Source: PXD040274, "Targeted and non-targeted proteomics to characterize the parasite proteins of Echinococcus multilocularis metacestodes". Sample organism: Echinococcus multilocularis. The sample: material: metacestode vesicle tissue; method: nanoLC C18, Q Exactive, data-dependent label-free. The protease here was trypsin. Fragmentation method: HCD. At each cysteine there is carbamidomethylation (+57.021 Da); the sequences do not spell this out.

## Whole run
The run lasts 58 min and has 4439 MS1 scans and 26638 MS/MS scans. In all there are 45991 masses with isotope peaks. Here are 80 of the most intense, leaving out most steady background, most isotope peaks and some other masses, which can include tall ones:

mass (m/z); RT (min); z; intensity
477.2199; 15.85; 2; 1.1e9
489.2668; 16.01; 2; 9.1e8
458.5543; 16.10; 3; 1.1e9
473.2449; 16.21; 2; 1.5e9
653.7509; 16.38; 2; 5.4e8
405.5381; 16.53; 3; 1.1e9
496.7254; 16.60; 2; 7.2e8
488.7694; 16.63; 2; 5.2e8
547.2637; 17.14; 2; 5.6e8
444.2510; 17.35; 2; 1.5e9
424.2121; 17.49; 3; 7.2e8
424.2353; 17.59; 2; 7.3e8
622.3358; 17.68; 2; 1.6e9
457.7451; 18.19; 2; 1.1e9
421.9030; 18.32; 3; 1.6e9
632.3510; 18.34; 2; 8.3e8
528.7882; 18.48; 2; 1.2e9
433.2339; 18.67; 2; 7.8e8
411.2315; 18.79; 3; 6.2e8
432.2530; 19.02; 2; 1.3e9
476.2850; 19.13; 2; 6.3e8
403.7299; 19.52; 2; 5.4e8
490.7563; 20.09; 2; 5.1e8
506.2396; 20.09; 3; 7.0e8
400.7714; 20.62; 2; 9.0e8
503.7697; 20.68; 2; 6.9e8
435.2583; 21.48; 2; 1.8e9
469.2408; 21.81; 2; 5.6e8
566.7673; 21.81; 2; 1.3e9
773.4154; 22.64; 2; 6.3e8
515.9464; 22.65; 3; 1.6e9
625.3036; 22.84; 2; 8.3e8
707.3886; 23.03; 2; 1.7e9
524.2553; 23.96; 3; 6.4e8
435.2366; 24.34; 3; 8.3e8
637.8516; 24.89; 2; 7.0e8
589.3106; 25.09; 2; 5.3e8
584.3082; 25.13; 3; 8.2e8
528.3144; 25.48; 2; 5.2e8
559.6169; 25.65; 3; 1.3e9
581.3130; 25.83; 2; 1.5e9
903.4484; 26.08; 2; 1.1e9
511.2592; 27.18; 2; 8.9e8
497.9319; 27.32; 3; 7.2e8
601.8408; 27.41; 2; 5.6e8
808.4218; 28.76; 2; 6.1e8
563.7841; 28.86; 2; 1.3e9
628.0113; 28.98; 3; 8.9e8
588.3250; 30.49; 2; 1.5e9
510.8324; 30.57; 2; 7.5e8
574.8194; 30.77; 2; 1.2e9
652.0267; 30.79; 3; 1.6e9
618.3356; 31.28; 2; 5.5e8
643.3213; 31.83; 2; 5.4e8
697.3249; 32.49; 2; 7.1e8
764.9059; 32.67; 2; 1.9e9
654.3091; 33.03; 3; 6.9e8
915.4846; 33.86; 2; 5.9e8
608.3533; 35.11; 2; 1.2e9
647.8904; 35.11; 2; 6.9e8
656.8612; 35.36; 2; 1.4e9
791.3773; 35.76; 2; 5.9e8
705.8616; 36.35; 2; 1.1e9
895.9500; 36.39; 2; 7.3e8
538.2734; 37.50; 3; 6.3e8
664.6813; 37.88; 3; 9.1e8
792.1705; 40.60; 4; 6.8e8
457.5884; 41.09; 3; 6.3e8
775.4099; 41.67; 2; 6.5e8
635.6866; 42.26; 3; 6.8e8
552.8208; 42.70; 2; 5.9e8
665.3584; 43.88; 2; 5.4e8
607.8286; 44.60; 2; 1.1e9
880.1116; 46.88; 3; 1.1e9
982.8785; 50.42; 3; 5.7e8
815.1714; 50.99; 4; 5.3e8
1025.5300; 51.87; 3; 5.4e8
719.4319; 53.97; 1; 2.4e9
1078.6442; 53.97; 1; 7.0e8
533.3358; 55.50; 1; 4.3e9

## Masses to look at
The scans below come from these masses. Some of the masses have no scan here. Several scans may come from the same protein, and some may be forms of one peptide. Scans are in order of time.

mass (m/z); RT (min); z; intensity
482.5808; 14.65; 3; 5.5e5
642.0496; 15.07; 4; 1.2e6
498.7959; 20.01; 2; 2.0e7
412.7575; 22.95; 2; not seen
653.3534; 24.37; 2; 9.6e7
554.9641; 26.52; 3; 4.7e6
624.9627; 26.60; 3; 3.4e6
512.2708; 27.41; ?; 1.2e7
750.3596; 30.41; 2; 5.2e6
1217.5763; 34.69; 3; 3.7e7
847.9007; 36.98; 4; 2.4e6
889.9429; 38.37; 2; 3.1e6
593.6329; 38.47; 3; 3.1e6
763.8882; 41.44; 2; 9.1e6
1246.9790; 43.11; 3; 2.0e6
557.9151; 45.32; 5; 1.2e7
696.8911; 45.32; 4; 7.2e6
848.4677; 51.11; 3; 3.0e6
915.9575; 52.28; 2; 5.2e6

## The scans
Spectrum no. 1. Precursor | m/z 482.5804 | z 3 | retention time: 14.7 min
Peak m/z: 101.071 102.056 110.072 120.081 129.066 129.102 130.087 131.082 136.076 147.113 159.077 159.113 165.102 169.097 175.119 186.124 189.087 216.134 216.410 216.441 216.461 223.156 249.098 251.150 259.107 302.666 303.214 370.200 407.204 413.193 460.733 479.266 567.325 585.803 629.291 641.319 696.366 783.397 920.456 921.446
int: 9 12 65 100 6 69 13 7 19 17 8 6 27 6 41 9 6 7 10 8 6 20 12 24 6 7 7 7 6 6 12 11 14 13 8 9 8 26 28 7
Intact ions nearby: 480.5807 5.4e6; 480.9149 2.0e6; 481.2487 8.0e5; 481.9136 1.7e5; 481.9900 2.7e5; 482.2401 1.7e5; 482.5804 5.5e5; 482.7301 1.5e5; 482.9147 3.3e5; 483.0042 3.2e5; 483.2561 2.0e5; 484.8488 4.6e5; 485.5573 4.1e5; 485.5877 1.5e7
Fragment annotation:
- 175.119: y1 +R
- 303.214: y2 +K
- 567.325: y4 +TY
- 696.366: y5 +E
- 783.397: y6 +S
- 920.456: y7 +H
- 460.733: y7 2+
- 585.803: y9 2+ +HL
- 413.193: b3 +FQH
- 641.319: y10-NH3 2+
- 259.107: b2-NH3
- 223.156: int. HL-CO
- 251.150: int. HL
- 101.071: imm. Q
- 102.056: imm. E
- 110.072: imm. H
- 120.081: imm. F
- 136.076: imm. Y
Candidate sequences:
- FQHLHSETYKR [99%]
Source protein: Beta 14 galactosyltransferase 7 (EmuJ_000827800, A0A068YBM8)

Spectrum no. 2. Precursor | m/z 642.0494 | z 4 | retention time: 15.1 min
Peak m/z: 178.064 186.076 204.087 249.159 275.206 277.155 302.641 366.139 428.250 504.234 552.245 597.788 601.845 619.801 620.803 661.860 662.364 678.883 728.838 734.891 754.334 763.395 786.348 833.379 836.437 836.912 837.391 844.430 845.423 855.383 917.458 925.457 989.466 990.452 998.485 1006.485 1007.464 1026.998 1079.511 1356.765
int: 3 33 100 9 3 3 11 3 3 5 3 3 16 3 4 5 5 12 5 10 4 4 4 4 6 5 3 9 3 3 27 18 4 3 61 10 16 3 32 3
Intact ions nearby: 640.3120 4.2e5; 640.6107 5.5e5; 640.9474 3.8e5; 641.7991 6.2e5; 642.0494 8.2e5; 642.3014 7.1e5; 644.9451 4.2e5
Fragment annotation: no assignments
Candidate sequences: unknown

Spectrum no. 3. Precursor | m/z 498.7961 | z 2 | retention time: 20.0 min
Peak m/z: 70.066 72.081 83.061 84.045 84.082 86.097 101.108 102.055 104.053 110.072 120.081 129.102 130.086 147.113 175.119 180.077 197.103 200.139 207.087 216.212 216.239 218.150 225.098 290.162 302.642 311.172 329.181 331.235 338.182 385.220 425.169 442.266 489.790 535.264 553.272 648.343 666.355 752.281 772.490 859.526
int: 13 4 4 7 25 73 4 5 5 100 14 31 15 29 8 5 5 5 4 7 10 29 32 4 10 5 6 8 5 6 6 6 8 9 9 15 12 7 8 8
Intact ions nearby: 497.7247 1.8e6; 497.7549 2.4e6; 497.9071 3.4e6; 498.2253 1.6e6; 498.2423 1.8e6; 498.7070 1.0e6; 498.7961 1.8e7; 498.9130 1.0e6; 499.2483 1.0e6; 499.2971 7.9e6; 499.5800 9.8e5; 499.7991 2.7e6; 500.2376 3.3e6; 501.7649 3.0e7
Fragment annotation:
- 147.113: y1 +K
- 218.150: y2 +A
- 331.235: y3 +I
- 772.490: y8
- 859.526: y9 +S
- 225.098: b2 +HS
- 338.182: b3 +I
- 553.272: b6 +AGS
- 666.355: b7 +L
- 129.102: y1-H2O
- 130.086: y1-NH3
- 200.139: y2-H2O
- 207.087: b2-H2O
- 535.264: b6-H2O
- 648.343: b7-H2O
- 197.103: a2
- 489.790: p-H2O 2+
- 329.181: int. SIAG
- 84.082: imm. K-NH3
- 86.097: imm. L/I
- 101.108: imm. K
- 110.072: imm. H
Candidate sequences:
- HSIAGSLIAK [99%]
Source protein: Phosphatidylinositol binding clathrin assembly (EmuJ_001107500, A0A068YFF8)

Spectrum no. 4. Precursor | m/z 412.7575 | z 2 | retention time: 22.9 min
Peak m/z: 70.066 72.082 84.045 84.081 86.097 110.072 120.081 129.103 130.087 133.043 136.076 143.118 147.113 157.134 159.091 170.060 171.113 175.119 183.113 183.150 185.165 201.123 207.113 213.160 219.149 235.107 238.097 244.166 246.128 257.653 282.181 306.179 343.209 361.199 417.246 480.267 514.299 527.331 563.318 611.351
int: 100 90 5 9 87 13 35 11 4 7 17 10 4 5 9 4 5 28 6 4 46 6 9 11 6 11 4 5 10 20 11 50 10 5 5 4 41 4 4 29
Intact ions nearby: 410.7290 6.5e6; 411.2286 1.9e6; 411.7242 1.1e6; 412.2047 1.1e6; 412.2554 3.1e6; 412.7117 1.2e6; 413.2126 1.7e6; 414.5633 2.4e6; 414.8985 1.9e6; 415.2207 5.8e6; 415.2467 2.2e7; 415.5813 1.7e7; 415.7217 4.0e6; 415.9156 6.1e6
Fragment annotation:
- 175.119: y1 +R
- 417.246: y3 +LE
- 514.299: y4 +P
- 257.653: y4 2+
- 611.351: y5 +P
- 306.179: y5 2+
- 213.160: b2 +VL
- 185.165: a2
- 70.066: imm. P
- 72.082: imm. V
- 84.045: imm. E-H2O
- 86.097: imm. L/I
Candidate sequences:
- VLPPLER picked at isotope +1 [85%]
- anything else [15%]
Source protein: Phosphatidylinositol binding clathrin assembly (EmuJ_001107500, A0A068YFF8)

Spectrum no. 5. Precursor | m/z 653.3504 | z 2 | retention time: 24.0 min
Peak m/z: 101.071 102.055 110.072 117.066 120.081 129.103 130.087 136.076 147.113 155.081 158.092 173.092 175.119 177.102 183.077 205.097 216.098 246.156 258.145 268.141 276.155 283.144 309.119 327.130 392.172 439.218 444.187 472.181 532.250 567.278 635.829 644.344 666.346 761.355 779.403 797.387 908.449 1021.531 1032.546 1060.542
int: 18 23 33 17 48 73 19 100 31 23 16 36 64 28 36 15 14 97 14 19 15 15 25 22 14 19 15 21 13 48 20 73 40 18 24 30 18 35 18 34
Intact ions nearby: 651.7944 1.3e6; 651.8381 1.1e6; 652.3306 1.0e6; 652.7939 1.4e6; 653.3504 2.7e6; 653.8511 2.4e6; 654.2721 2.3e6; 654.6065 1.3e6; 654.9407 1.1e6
Fragment annotation:
- 175.119: y1 +R
- 246.156: y2 +A
- 779.403: y7
- 908.449: y8 +E
- 1021.531: y9 +L
- 1060.542: b9
- 158.092: y1-NH3
- 268.141: b2-NH3
- 101.071: a1
- 1032.546: a9
- 644.344: p-H2O 2+
- 102.055: imm. E
- 120.081: imm. F
Candidate sequences:
- QRLEAFVSEAR [99%]
Source protein: Phosphatidylinositol binding clathrin assembly (EmuJ_001107500, A0A068YFF8)
Probably co-isolated: EAGSYMVGAYEK (2+, m/z 652.80): y1 147.113, y2 276.155, y3 439.218, y5 567.278, y6 666.346, y7 797.387

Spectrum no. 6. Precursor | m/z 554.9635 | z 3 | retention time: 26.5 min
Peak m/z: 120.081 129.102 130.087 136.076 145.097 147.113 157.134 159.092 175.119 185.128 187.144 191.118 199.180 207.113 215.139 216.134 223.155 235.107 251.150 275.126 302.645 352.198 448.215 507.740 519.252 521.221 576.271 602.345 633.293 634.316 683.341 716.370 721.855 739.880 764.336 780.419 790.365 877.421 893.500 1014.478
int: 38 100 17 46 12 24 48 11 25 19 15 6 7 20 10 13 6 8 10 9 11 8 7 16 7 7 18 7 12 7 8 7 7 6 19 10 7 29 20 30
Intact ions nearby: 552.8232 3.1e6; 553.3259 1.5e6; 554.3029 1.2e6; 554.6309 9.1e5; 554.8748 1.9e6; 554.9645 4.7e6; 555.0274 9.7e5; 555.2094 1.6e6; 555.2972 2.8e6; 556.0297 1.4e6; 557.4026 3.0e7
Fragment annotation:
- 175.119: y1 +R
- 448.215: y4 +GSE
- 519.252: y5 +A
- 633.293: y6 +N
- 764.336: y7 +M
- 877.421: y8 +L
- 1014.478: y9 +H
- 507.740: y9 2+
- 576.271: y10 2+ +H
- 683.341: y12 2+ +TI
- 739.880: y13 2+ +I
- 185.128: b2 +AL
- 157.134: a2
- 352.198: int. TIH
Candidate sequences:
- ALITIHHLMNAGSER [99%]
Source protein: Phosphatidylinositol binding clathrin assembly (EmuJ_001107500, A0A068YFF8)

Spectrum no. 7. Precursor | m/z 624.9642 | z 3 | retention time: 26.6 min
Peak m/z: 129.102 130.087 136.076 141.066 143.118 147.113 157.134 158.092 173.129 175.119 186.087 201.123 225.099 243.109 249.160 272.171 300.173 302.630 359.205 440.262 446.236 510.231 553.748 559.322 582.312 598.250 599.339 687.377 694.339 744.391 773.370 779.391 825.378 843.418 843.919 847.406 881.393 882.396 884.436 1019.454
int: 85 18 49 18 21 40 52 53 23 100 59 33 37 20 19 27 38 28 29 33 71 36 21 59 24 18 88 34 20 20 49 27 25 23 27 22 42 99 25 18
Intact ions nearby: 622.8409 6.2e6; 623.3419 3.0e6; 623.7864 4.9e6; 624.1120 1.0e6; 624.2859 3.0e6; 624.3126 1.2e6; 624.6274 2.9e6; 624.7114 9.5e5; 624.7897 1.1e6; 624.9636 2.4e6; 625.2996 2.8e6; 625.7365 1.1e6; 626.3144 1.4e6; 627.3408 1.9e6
Fragment annotation:
- 175.119: y1 +R
- 272.171: y2 +P
- 359.205: y3 +S
- 446.236: y4 +S
- 559.322: y5 +L
- 687.377: y6 +Q
- 847.406: y7 +C
- 158.092: y1-NH3
- 136.076: imm. Y
Candidate sequences:
- FSQYLASNNCQLSSPR picked at isotope +1 [90%]
Source protein: Phosphatidylinositol binding clathrin assembly (EmuJ_001107500, A0A068YFF8)

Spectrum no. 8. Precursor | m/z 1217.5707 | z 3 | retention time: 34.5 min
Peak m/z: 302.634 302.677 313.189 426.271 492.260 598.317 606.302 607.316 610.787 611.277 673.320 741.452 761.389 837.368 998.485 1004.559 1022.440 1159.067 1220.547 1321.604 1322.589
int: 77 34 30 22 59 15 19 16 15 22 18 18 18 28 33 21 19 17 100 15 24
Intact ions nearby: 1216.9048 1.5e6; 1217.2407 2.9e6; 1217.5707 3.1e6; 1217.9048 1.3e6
Fragment annotation: no assignments
Candidate sequences: none found

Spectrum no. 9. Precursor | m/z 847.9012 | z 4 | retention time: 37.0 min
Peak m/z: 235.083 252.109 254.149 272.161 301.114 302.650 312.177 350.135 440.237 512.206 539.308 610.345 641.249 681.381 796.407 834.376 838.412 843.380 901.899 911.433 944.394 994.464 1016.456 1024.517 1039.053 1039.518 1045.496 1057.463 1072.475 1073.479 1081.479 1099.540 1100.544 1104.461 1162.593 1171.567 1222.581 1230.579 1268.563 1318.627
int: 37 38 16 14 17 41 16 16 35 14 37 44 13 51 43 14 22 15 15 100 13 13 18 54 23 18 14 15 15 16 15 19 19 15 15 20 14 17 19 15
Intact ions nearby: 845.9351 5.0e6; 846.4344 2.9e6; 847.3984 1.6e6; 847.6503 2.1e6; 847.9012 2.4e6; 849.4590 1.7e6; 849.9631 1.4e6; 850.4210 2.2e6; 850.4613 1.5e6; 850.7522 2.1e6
Fragment annotation: no assignments
Candidate sequences: none found

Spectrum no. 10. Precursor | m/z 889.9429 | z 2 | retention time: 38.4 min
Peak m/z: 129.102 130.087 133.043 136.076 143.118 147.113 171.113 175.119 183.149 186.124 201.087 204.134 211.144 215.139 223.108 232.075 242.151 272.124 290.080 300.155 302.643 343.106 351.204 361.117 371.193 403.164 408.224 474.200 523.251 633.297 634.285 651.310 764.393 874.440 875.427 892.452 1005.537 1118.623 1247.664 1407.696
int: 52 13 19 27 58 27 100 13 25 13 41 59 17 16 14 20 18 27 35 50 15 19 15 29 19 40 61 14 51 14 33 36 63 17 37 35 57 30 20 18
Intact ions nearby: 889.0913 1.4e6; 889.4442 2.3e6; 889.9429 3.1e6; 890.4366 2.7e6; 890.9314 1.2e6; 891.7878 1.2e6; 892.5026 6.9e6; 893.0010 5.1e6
Fragment annotation:
- 147.113: y1 +K
- 204.134: y2 +G
- 351.204: y3 +F
- 408.224: y4 +G
- 523.251: y5 +D
- 651.310: y6 +Q
- 764.393: y7 +L
- 892.452: y8 +Q
- 1005.537: y9 +L
- 1118.623: y10 +L
- 1247.664: y11 +E
- 1407.696: y12 +C
- 171.113: b2 +VA
- 300.155: b3 +E
- 371.193: b4 +A
- 129.102: y1-H2O
- 130.087: y1-NH3
- 186.124: y2-H2O
- 633.297: y6-H2O
- 634.285: y6-NH3
- 874.440: y8-H2O
- 875.427: y8-NH3
- 143.118: a2
- 201.087: int. AE
- 232.075: int. AC
- 242.151: int. LQ
- 272.124: int. AEA
- 290.080: int. CE
- 343.106: int. EAC-H2O
- 361.117: int. EAC
- 403.164: int. CEL
- 474.200: int. ACEL
- 133.043: imm. C(cam)
Candidate sequences:
- VAEACELLQLQDGFGK picked at isotope +1 [99%]
Source protein: Phosphatidylinositol binding clathrin assembly (EmuJ_001107500, A0A068YFF8)

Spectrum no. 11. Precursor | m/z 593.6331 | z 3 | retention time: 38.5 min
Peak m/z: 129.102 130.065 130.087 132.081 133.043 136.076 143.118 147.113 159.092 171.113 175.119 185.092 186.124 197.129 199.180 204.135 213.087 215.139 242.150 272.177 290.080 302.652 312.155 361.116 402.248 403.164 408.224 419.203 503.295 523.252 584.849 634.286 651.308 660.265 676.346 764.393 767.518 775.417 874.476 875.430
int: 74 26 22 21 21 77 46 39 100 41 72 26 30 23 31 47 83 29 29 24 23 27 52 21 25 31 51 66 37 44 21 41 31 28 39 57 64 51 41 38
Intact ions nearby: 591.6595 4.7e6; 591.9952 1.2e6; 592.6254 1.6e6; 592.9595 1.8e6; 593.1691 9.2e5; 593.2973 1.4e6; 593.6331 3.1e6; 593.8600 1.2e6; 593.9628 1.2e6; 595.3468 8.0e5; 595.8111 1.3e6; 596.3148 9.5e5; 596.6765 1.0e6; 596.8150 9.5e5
Fragment annotation:
- 147.113: y1 +K
- 204.135: y2 +G
- 408.224: y4 +GF
- 523.252: y5 +D
- 651.308: y6 +Q
- 764.393: y7 +L
- 171.113: b2 +VA
- 660.265: b6
- 129.102: y1-H2O
- 130.087: y1-NH3
- 186.124: y2-H2O
- 634.286: y6-NH3
- 875.430: y8-NH3
- 143.118: a2
- 361.116: int. EAC
- 403.164: int. CEL
- 133.043: imm. C(cam)
Candidate sequences:
- VAEACELLQLQDGFGK picked at isotope +1 [99%]
Source protein: Phosphatidylinositol binding clathrin assembly (EmuJ_001107500, A0A068YFF8)

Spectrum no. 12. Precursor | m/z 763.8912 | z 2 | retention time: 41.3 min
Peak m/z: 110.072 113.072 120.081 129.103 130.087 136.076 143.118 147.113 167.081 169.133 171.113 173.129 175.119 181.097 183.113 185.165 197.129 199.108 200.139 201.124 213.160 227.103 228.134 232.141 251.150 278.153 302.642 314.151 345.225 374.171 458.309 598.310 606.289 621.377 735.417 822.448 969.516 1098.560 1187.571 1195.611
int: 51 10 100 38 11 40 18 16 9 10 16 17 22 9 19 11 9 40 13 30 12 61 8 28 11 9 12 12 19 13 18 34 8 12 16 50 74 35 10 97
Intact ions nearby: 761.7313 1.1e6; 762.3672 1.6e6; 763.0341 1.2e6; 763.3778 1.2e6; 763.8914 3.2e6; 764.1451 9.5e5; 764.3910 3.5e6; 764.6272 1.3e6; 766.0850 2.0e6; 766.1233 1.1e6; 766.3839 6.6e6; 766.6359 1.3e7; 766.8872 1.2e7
Fragment annotation:
- 175.119: y1 +R
- 232.141: y2 +G
- 345.225: y3 +I
- 458.309: y4 +I
- 621.377: y5 +Y
- 735.417: y6 +N
- 822.448: y7 +S
- 969.516: y8 +F
- 1098.560: y9 +E
- 1195.611: y10 +P
- 598.310: y10 2+
- 201.124: b2 +LS
- 183.113: b2-H2O
- 314.151: b3-H2O
- 173.129: a2
- 143.118: int. IG-CO
- 171.113: int. IG
- 199.108: int. PE-CO
- 227.103: int. PE
- 374.171: int. PEF
- 120.081: imm. F
- 136.076: imm. Y
Candidate sequences:
- LSMPEFSNYIIGR [99%]
Source protein: Phosphatidylinositol binding clathrin assembly (EmuJ_001107500, A0A068YFF8)

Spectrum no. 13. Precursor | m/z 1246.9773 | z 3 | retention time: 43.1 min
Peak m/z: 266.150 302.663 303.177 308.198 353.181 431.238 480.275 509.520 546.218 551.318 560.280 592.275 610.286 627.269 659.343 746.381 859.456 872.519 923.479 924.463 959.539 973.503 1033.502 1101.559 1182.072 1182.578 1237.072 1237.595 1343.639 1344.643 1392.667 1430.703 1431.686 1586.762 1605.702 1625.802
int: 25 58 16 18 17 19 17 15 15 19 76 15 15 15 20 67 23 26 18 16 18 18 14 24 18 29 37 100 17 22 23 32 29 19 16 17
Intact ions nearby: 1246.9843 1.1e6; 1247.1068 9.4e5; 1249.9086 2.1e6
Fragment annotation:
- 303.177: y2 +QR
- 431.238: y3 +Q
- 560.280: y4 +E
- 659.343: y5 +V
- 746.381: y6 +S
- 859.456: y7 +L
- 973.503: y8 +N
- 1101.559: y9 +Q
- 1430.703: y12 +SNQ
- 1586.762: y14 +GV
- 308.198: int. PPI
- 551.318: int. PPITAA
Candidate sequences:
- TSPSVSSPPITAAVTGDLVQLQGVSNQQNLSVEQQR picked at isotope +3 [50%]
- TSPSVSSPPITAAVTGDLVQLQGVSN(deam)QQNLSVEQQR picked at isotope +2 [20%]
- TSPSVSSPPITAAVTGDLVQLQGVSNQ(deam)QNLSVEQQR picked at isotope +2 [10%]
- anything else [20%]
Source protein: Phosphatidylinositol binding clathrin assembly (EmuJ_001107500, A0A068YFF8), if the peptide is right

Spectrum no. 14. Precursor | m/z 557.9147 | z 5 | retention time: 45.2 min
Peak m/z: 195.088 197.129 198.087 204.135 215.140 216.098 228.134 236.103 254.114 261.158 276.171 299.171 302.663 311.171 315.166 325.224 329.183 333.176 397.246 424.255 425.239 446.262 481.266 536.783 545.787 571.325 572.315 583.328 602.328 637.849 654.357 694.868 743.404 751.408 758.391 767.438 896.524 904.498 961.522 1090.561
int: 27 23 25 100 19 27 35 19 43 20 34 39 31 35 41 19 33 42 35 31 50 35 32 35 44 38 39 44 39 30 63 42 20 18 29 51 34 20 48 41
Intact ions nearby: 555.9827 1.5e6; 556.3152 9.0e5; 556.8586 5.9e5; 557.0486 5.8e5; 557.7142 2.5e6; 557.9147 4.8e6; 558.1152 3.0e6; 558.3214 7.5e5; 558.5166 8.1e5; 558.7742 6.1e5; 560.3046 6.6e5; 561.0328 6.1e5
Fragment annotation:
- 204.135: y2 +GK
- 333.176: y3 +E
- 446.262: y4 +L
- 583.328: y5 +H
- 654.357: y6 +A
- 767.438: y7 +L
- 904.498: y8 +H
- 961.522: y9 +G
- 481.266: y9 2+
- 1090.561: y10 +E
- 545.787: y10 2+
- 602.328: y11 2+ +L
- 637.849: y12 2+ +A
- 694.868: y13 2+ +N
- 751.408: y14 2+ +L
- 216.098: b2 +QS
- 329.183: b3 +L
- 315.166: y3-H2O
- 536.783: y10-H2O 2+
- 198.087: b2-H2O
- 311.171: b3-H2O
- 424.255: b4-H2O
- 425.239: b4-NH3
- 571.325: b5-H2O
- 572.315: b5-NH3
- 896.524: b8-NH3
- 195.088: int. GH
- 197.129: int. PV
- 228.134: int. LN
- 261.158: int. IF
- 276.171: int. FK
- 299.171: int. LNA
- 325.224: int. KPV
Candidate sequences:
- QSLIFKPVPSSVLNALEGHLAHLEGK picked at isotope +1 [99%]
Source protein: Phosphatidylinositol binding clathrin assembly (EmuJ_001107500, A0A068YFF8)

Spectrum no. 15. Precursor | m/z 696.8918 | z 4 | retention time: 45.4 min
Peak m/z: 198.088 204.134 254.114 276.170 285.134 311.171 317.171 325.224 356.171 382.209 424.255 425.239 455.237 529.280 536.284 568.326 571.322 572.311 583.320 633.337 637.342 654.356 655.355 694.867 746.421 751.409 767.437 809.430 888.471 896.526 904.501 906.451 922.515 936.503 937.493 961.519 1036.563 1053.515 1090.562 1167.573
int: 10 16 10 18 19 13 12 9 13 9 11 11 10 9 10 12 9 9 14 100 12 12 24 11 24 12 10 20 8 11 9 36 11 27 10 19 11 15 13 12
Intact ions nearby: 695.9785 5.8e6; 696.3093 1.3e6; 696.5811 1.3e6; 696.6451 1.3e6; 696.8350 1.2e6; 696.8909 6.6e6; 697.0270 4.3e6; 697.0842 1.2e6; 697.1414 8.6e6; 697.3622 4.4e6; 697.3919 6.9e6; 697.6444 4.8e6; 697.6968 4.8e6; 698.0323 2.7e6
Fragment annotation:
- 204.134: y2 +GK
- 583.320: y5 +HLE
- 654.356: y6 +A
- 767.437: y7 +L
- 904.501: y8 +H
- 961.519: y9 +G
- 1090.562: y10 +E
- 694.867: y13 2+ +NAL
- 751.409: y14 2+ +L
- 936.503: y18 2+
- 198.088: b2-H2O
- 311.171: b3-H2O
- 424.255: b4-H2O
- 425.239: b4-NH3
- 571.322: b5-H2O
- 572.311: b5-NH3
- 896.526: b8-NH3
- 325.224: int. KPV
Candidate sequences:
- QSLIFKPVPSSVLNALEGHLAHLEGK [90%]
Source protein: Phosphatidylinositol binding clathrin assembly (EmuJ_001107500, A0A068YFF8)
Probably co-isolated: FHAVLSPGLNFCIPFVDR (3+, m/z 697.03): b2 285.134, b3 356.171, b4 455.237, y4 536.284, b5 568.326, y5 633.337, b6 655.355, y6 746.421, b8 809.430, y7 906.451, b9 922.515, b10 1036.563, y8 1053.515

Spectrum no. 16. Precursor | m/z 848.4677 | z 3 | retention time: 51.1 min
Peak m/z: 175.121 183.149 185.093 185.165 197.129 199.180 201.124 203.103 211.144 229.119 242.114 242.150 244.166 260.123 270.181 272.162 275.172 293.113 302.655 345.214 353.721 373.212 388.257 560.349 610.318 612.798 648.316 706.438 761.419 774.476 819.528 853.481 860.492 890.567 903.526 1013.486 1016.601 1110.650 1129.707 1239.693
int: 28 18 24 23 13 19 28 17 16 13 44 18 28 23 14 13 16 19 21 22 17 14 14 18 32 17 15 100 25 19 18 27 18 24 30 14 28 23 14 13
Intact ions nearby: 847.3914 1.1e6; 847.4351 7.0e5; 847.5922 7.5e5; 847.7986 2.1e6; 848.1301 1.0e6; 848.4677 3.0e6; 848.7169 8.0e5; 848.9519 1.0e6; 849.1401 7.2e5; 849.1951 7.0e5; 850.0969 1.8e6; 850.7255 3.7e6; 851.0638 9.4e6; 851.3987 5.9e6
Fragment annotation: no assignments
Candidate sequences: unidentified

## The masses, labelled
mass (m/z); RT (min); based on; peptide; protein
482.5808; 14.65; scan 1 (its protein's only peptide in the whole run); FQHLHSETYKR; Beta 14 galactosyltransferase 7 (A0A068YBM8) (rests on one peptide)
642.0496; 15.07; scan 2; unassigned; -
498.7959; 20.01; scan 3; HSIAGSLIAK; Phosphatidylinositol binding clathrin assembly (A0A068YFF8)
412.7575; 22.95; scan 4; VLPPLER picked at isotope +1; Phosphatidylinositol binding clathrin assembly (A0A068YFF8)
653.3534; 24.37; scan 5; QRLEAFVSEAR; Phosphatidylinositol binding clathrin assembly (A0A068YFF8)
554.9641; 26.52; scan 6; ALITIHHLMNAGSER; Phosphatidylinositol binding clathrin assembly (A0A068YFF8)
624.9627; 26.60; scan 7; FSQYLASNNCQLSSPR picked at isotope +1; Phosphatidylinositol binding clathrin assembly (A0A068YFF8)
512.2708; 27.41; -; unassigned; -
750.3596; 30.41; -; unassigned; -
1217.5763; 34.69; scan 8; unassigned; -
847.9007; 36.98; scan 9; unassigned; -
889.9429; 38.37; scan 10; VAEACELLQLQDGFGK picked at isotope +1; Phosphatidylinositol binding clathrin assembly (A0A068YFF8)
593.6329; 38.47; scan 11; VAEACELLQLQDGFGK picked at isotope +1; Phosphatidylinositol binding clathrin assembly (A0A068YFF8)
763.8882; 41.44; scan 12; LSMPEFSNYIIGR; Phosphatidylinositol binding clathrin assembly (A0A068YFF8)
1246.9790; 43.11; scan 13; TSPSVSSPPITAAVTGDLVQLQGVSNQQNLSVEQQR picked at isotope +3 (uncertain); Phosphatidylinositol binding clathrin assembly (A0A068YFF8), if the peptide is right
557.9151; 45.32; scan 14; QSLIFKPVPSSVLNALEGHLAHLEGK picked at isotope +1; Phosphatidylinositol binding clathrin assembly (A0A068YFF8)
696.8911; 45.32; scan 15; QSLIFKPVPSSVLNALEGHLAHLEGK; Phosphatidylinositol binding clathrin assembly (A0A068YFF8)
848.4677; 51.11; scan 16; unassigned; -
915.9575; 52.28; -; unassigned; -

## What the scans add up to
- Scans 3, 4, 5, 6, 7, 10, 11, 12, 14 and 15: 8 peptides of Phosphatidylinositol binding clathrin assembly (EmuJ_001107500, A0A068YFF8). These scans cover residues 27-36, 66-78, 90-120, 180-186, 266-307 and 357-367 of its 654 residues. Scan 13 may belong here too.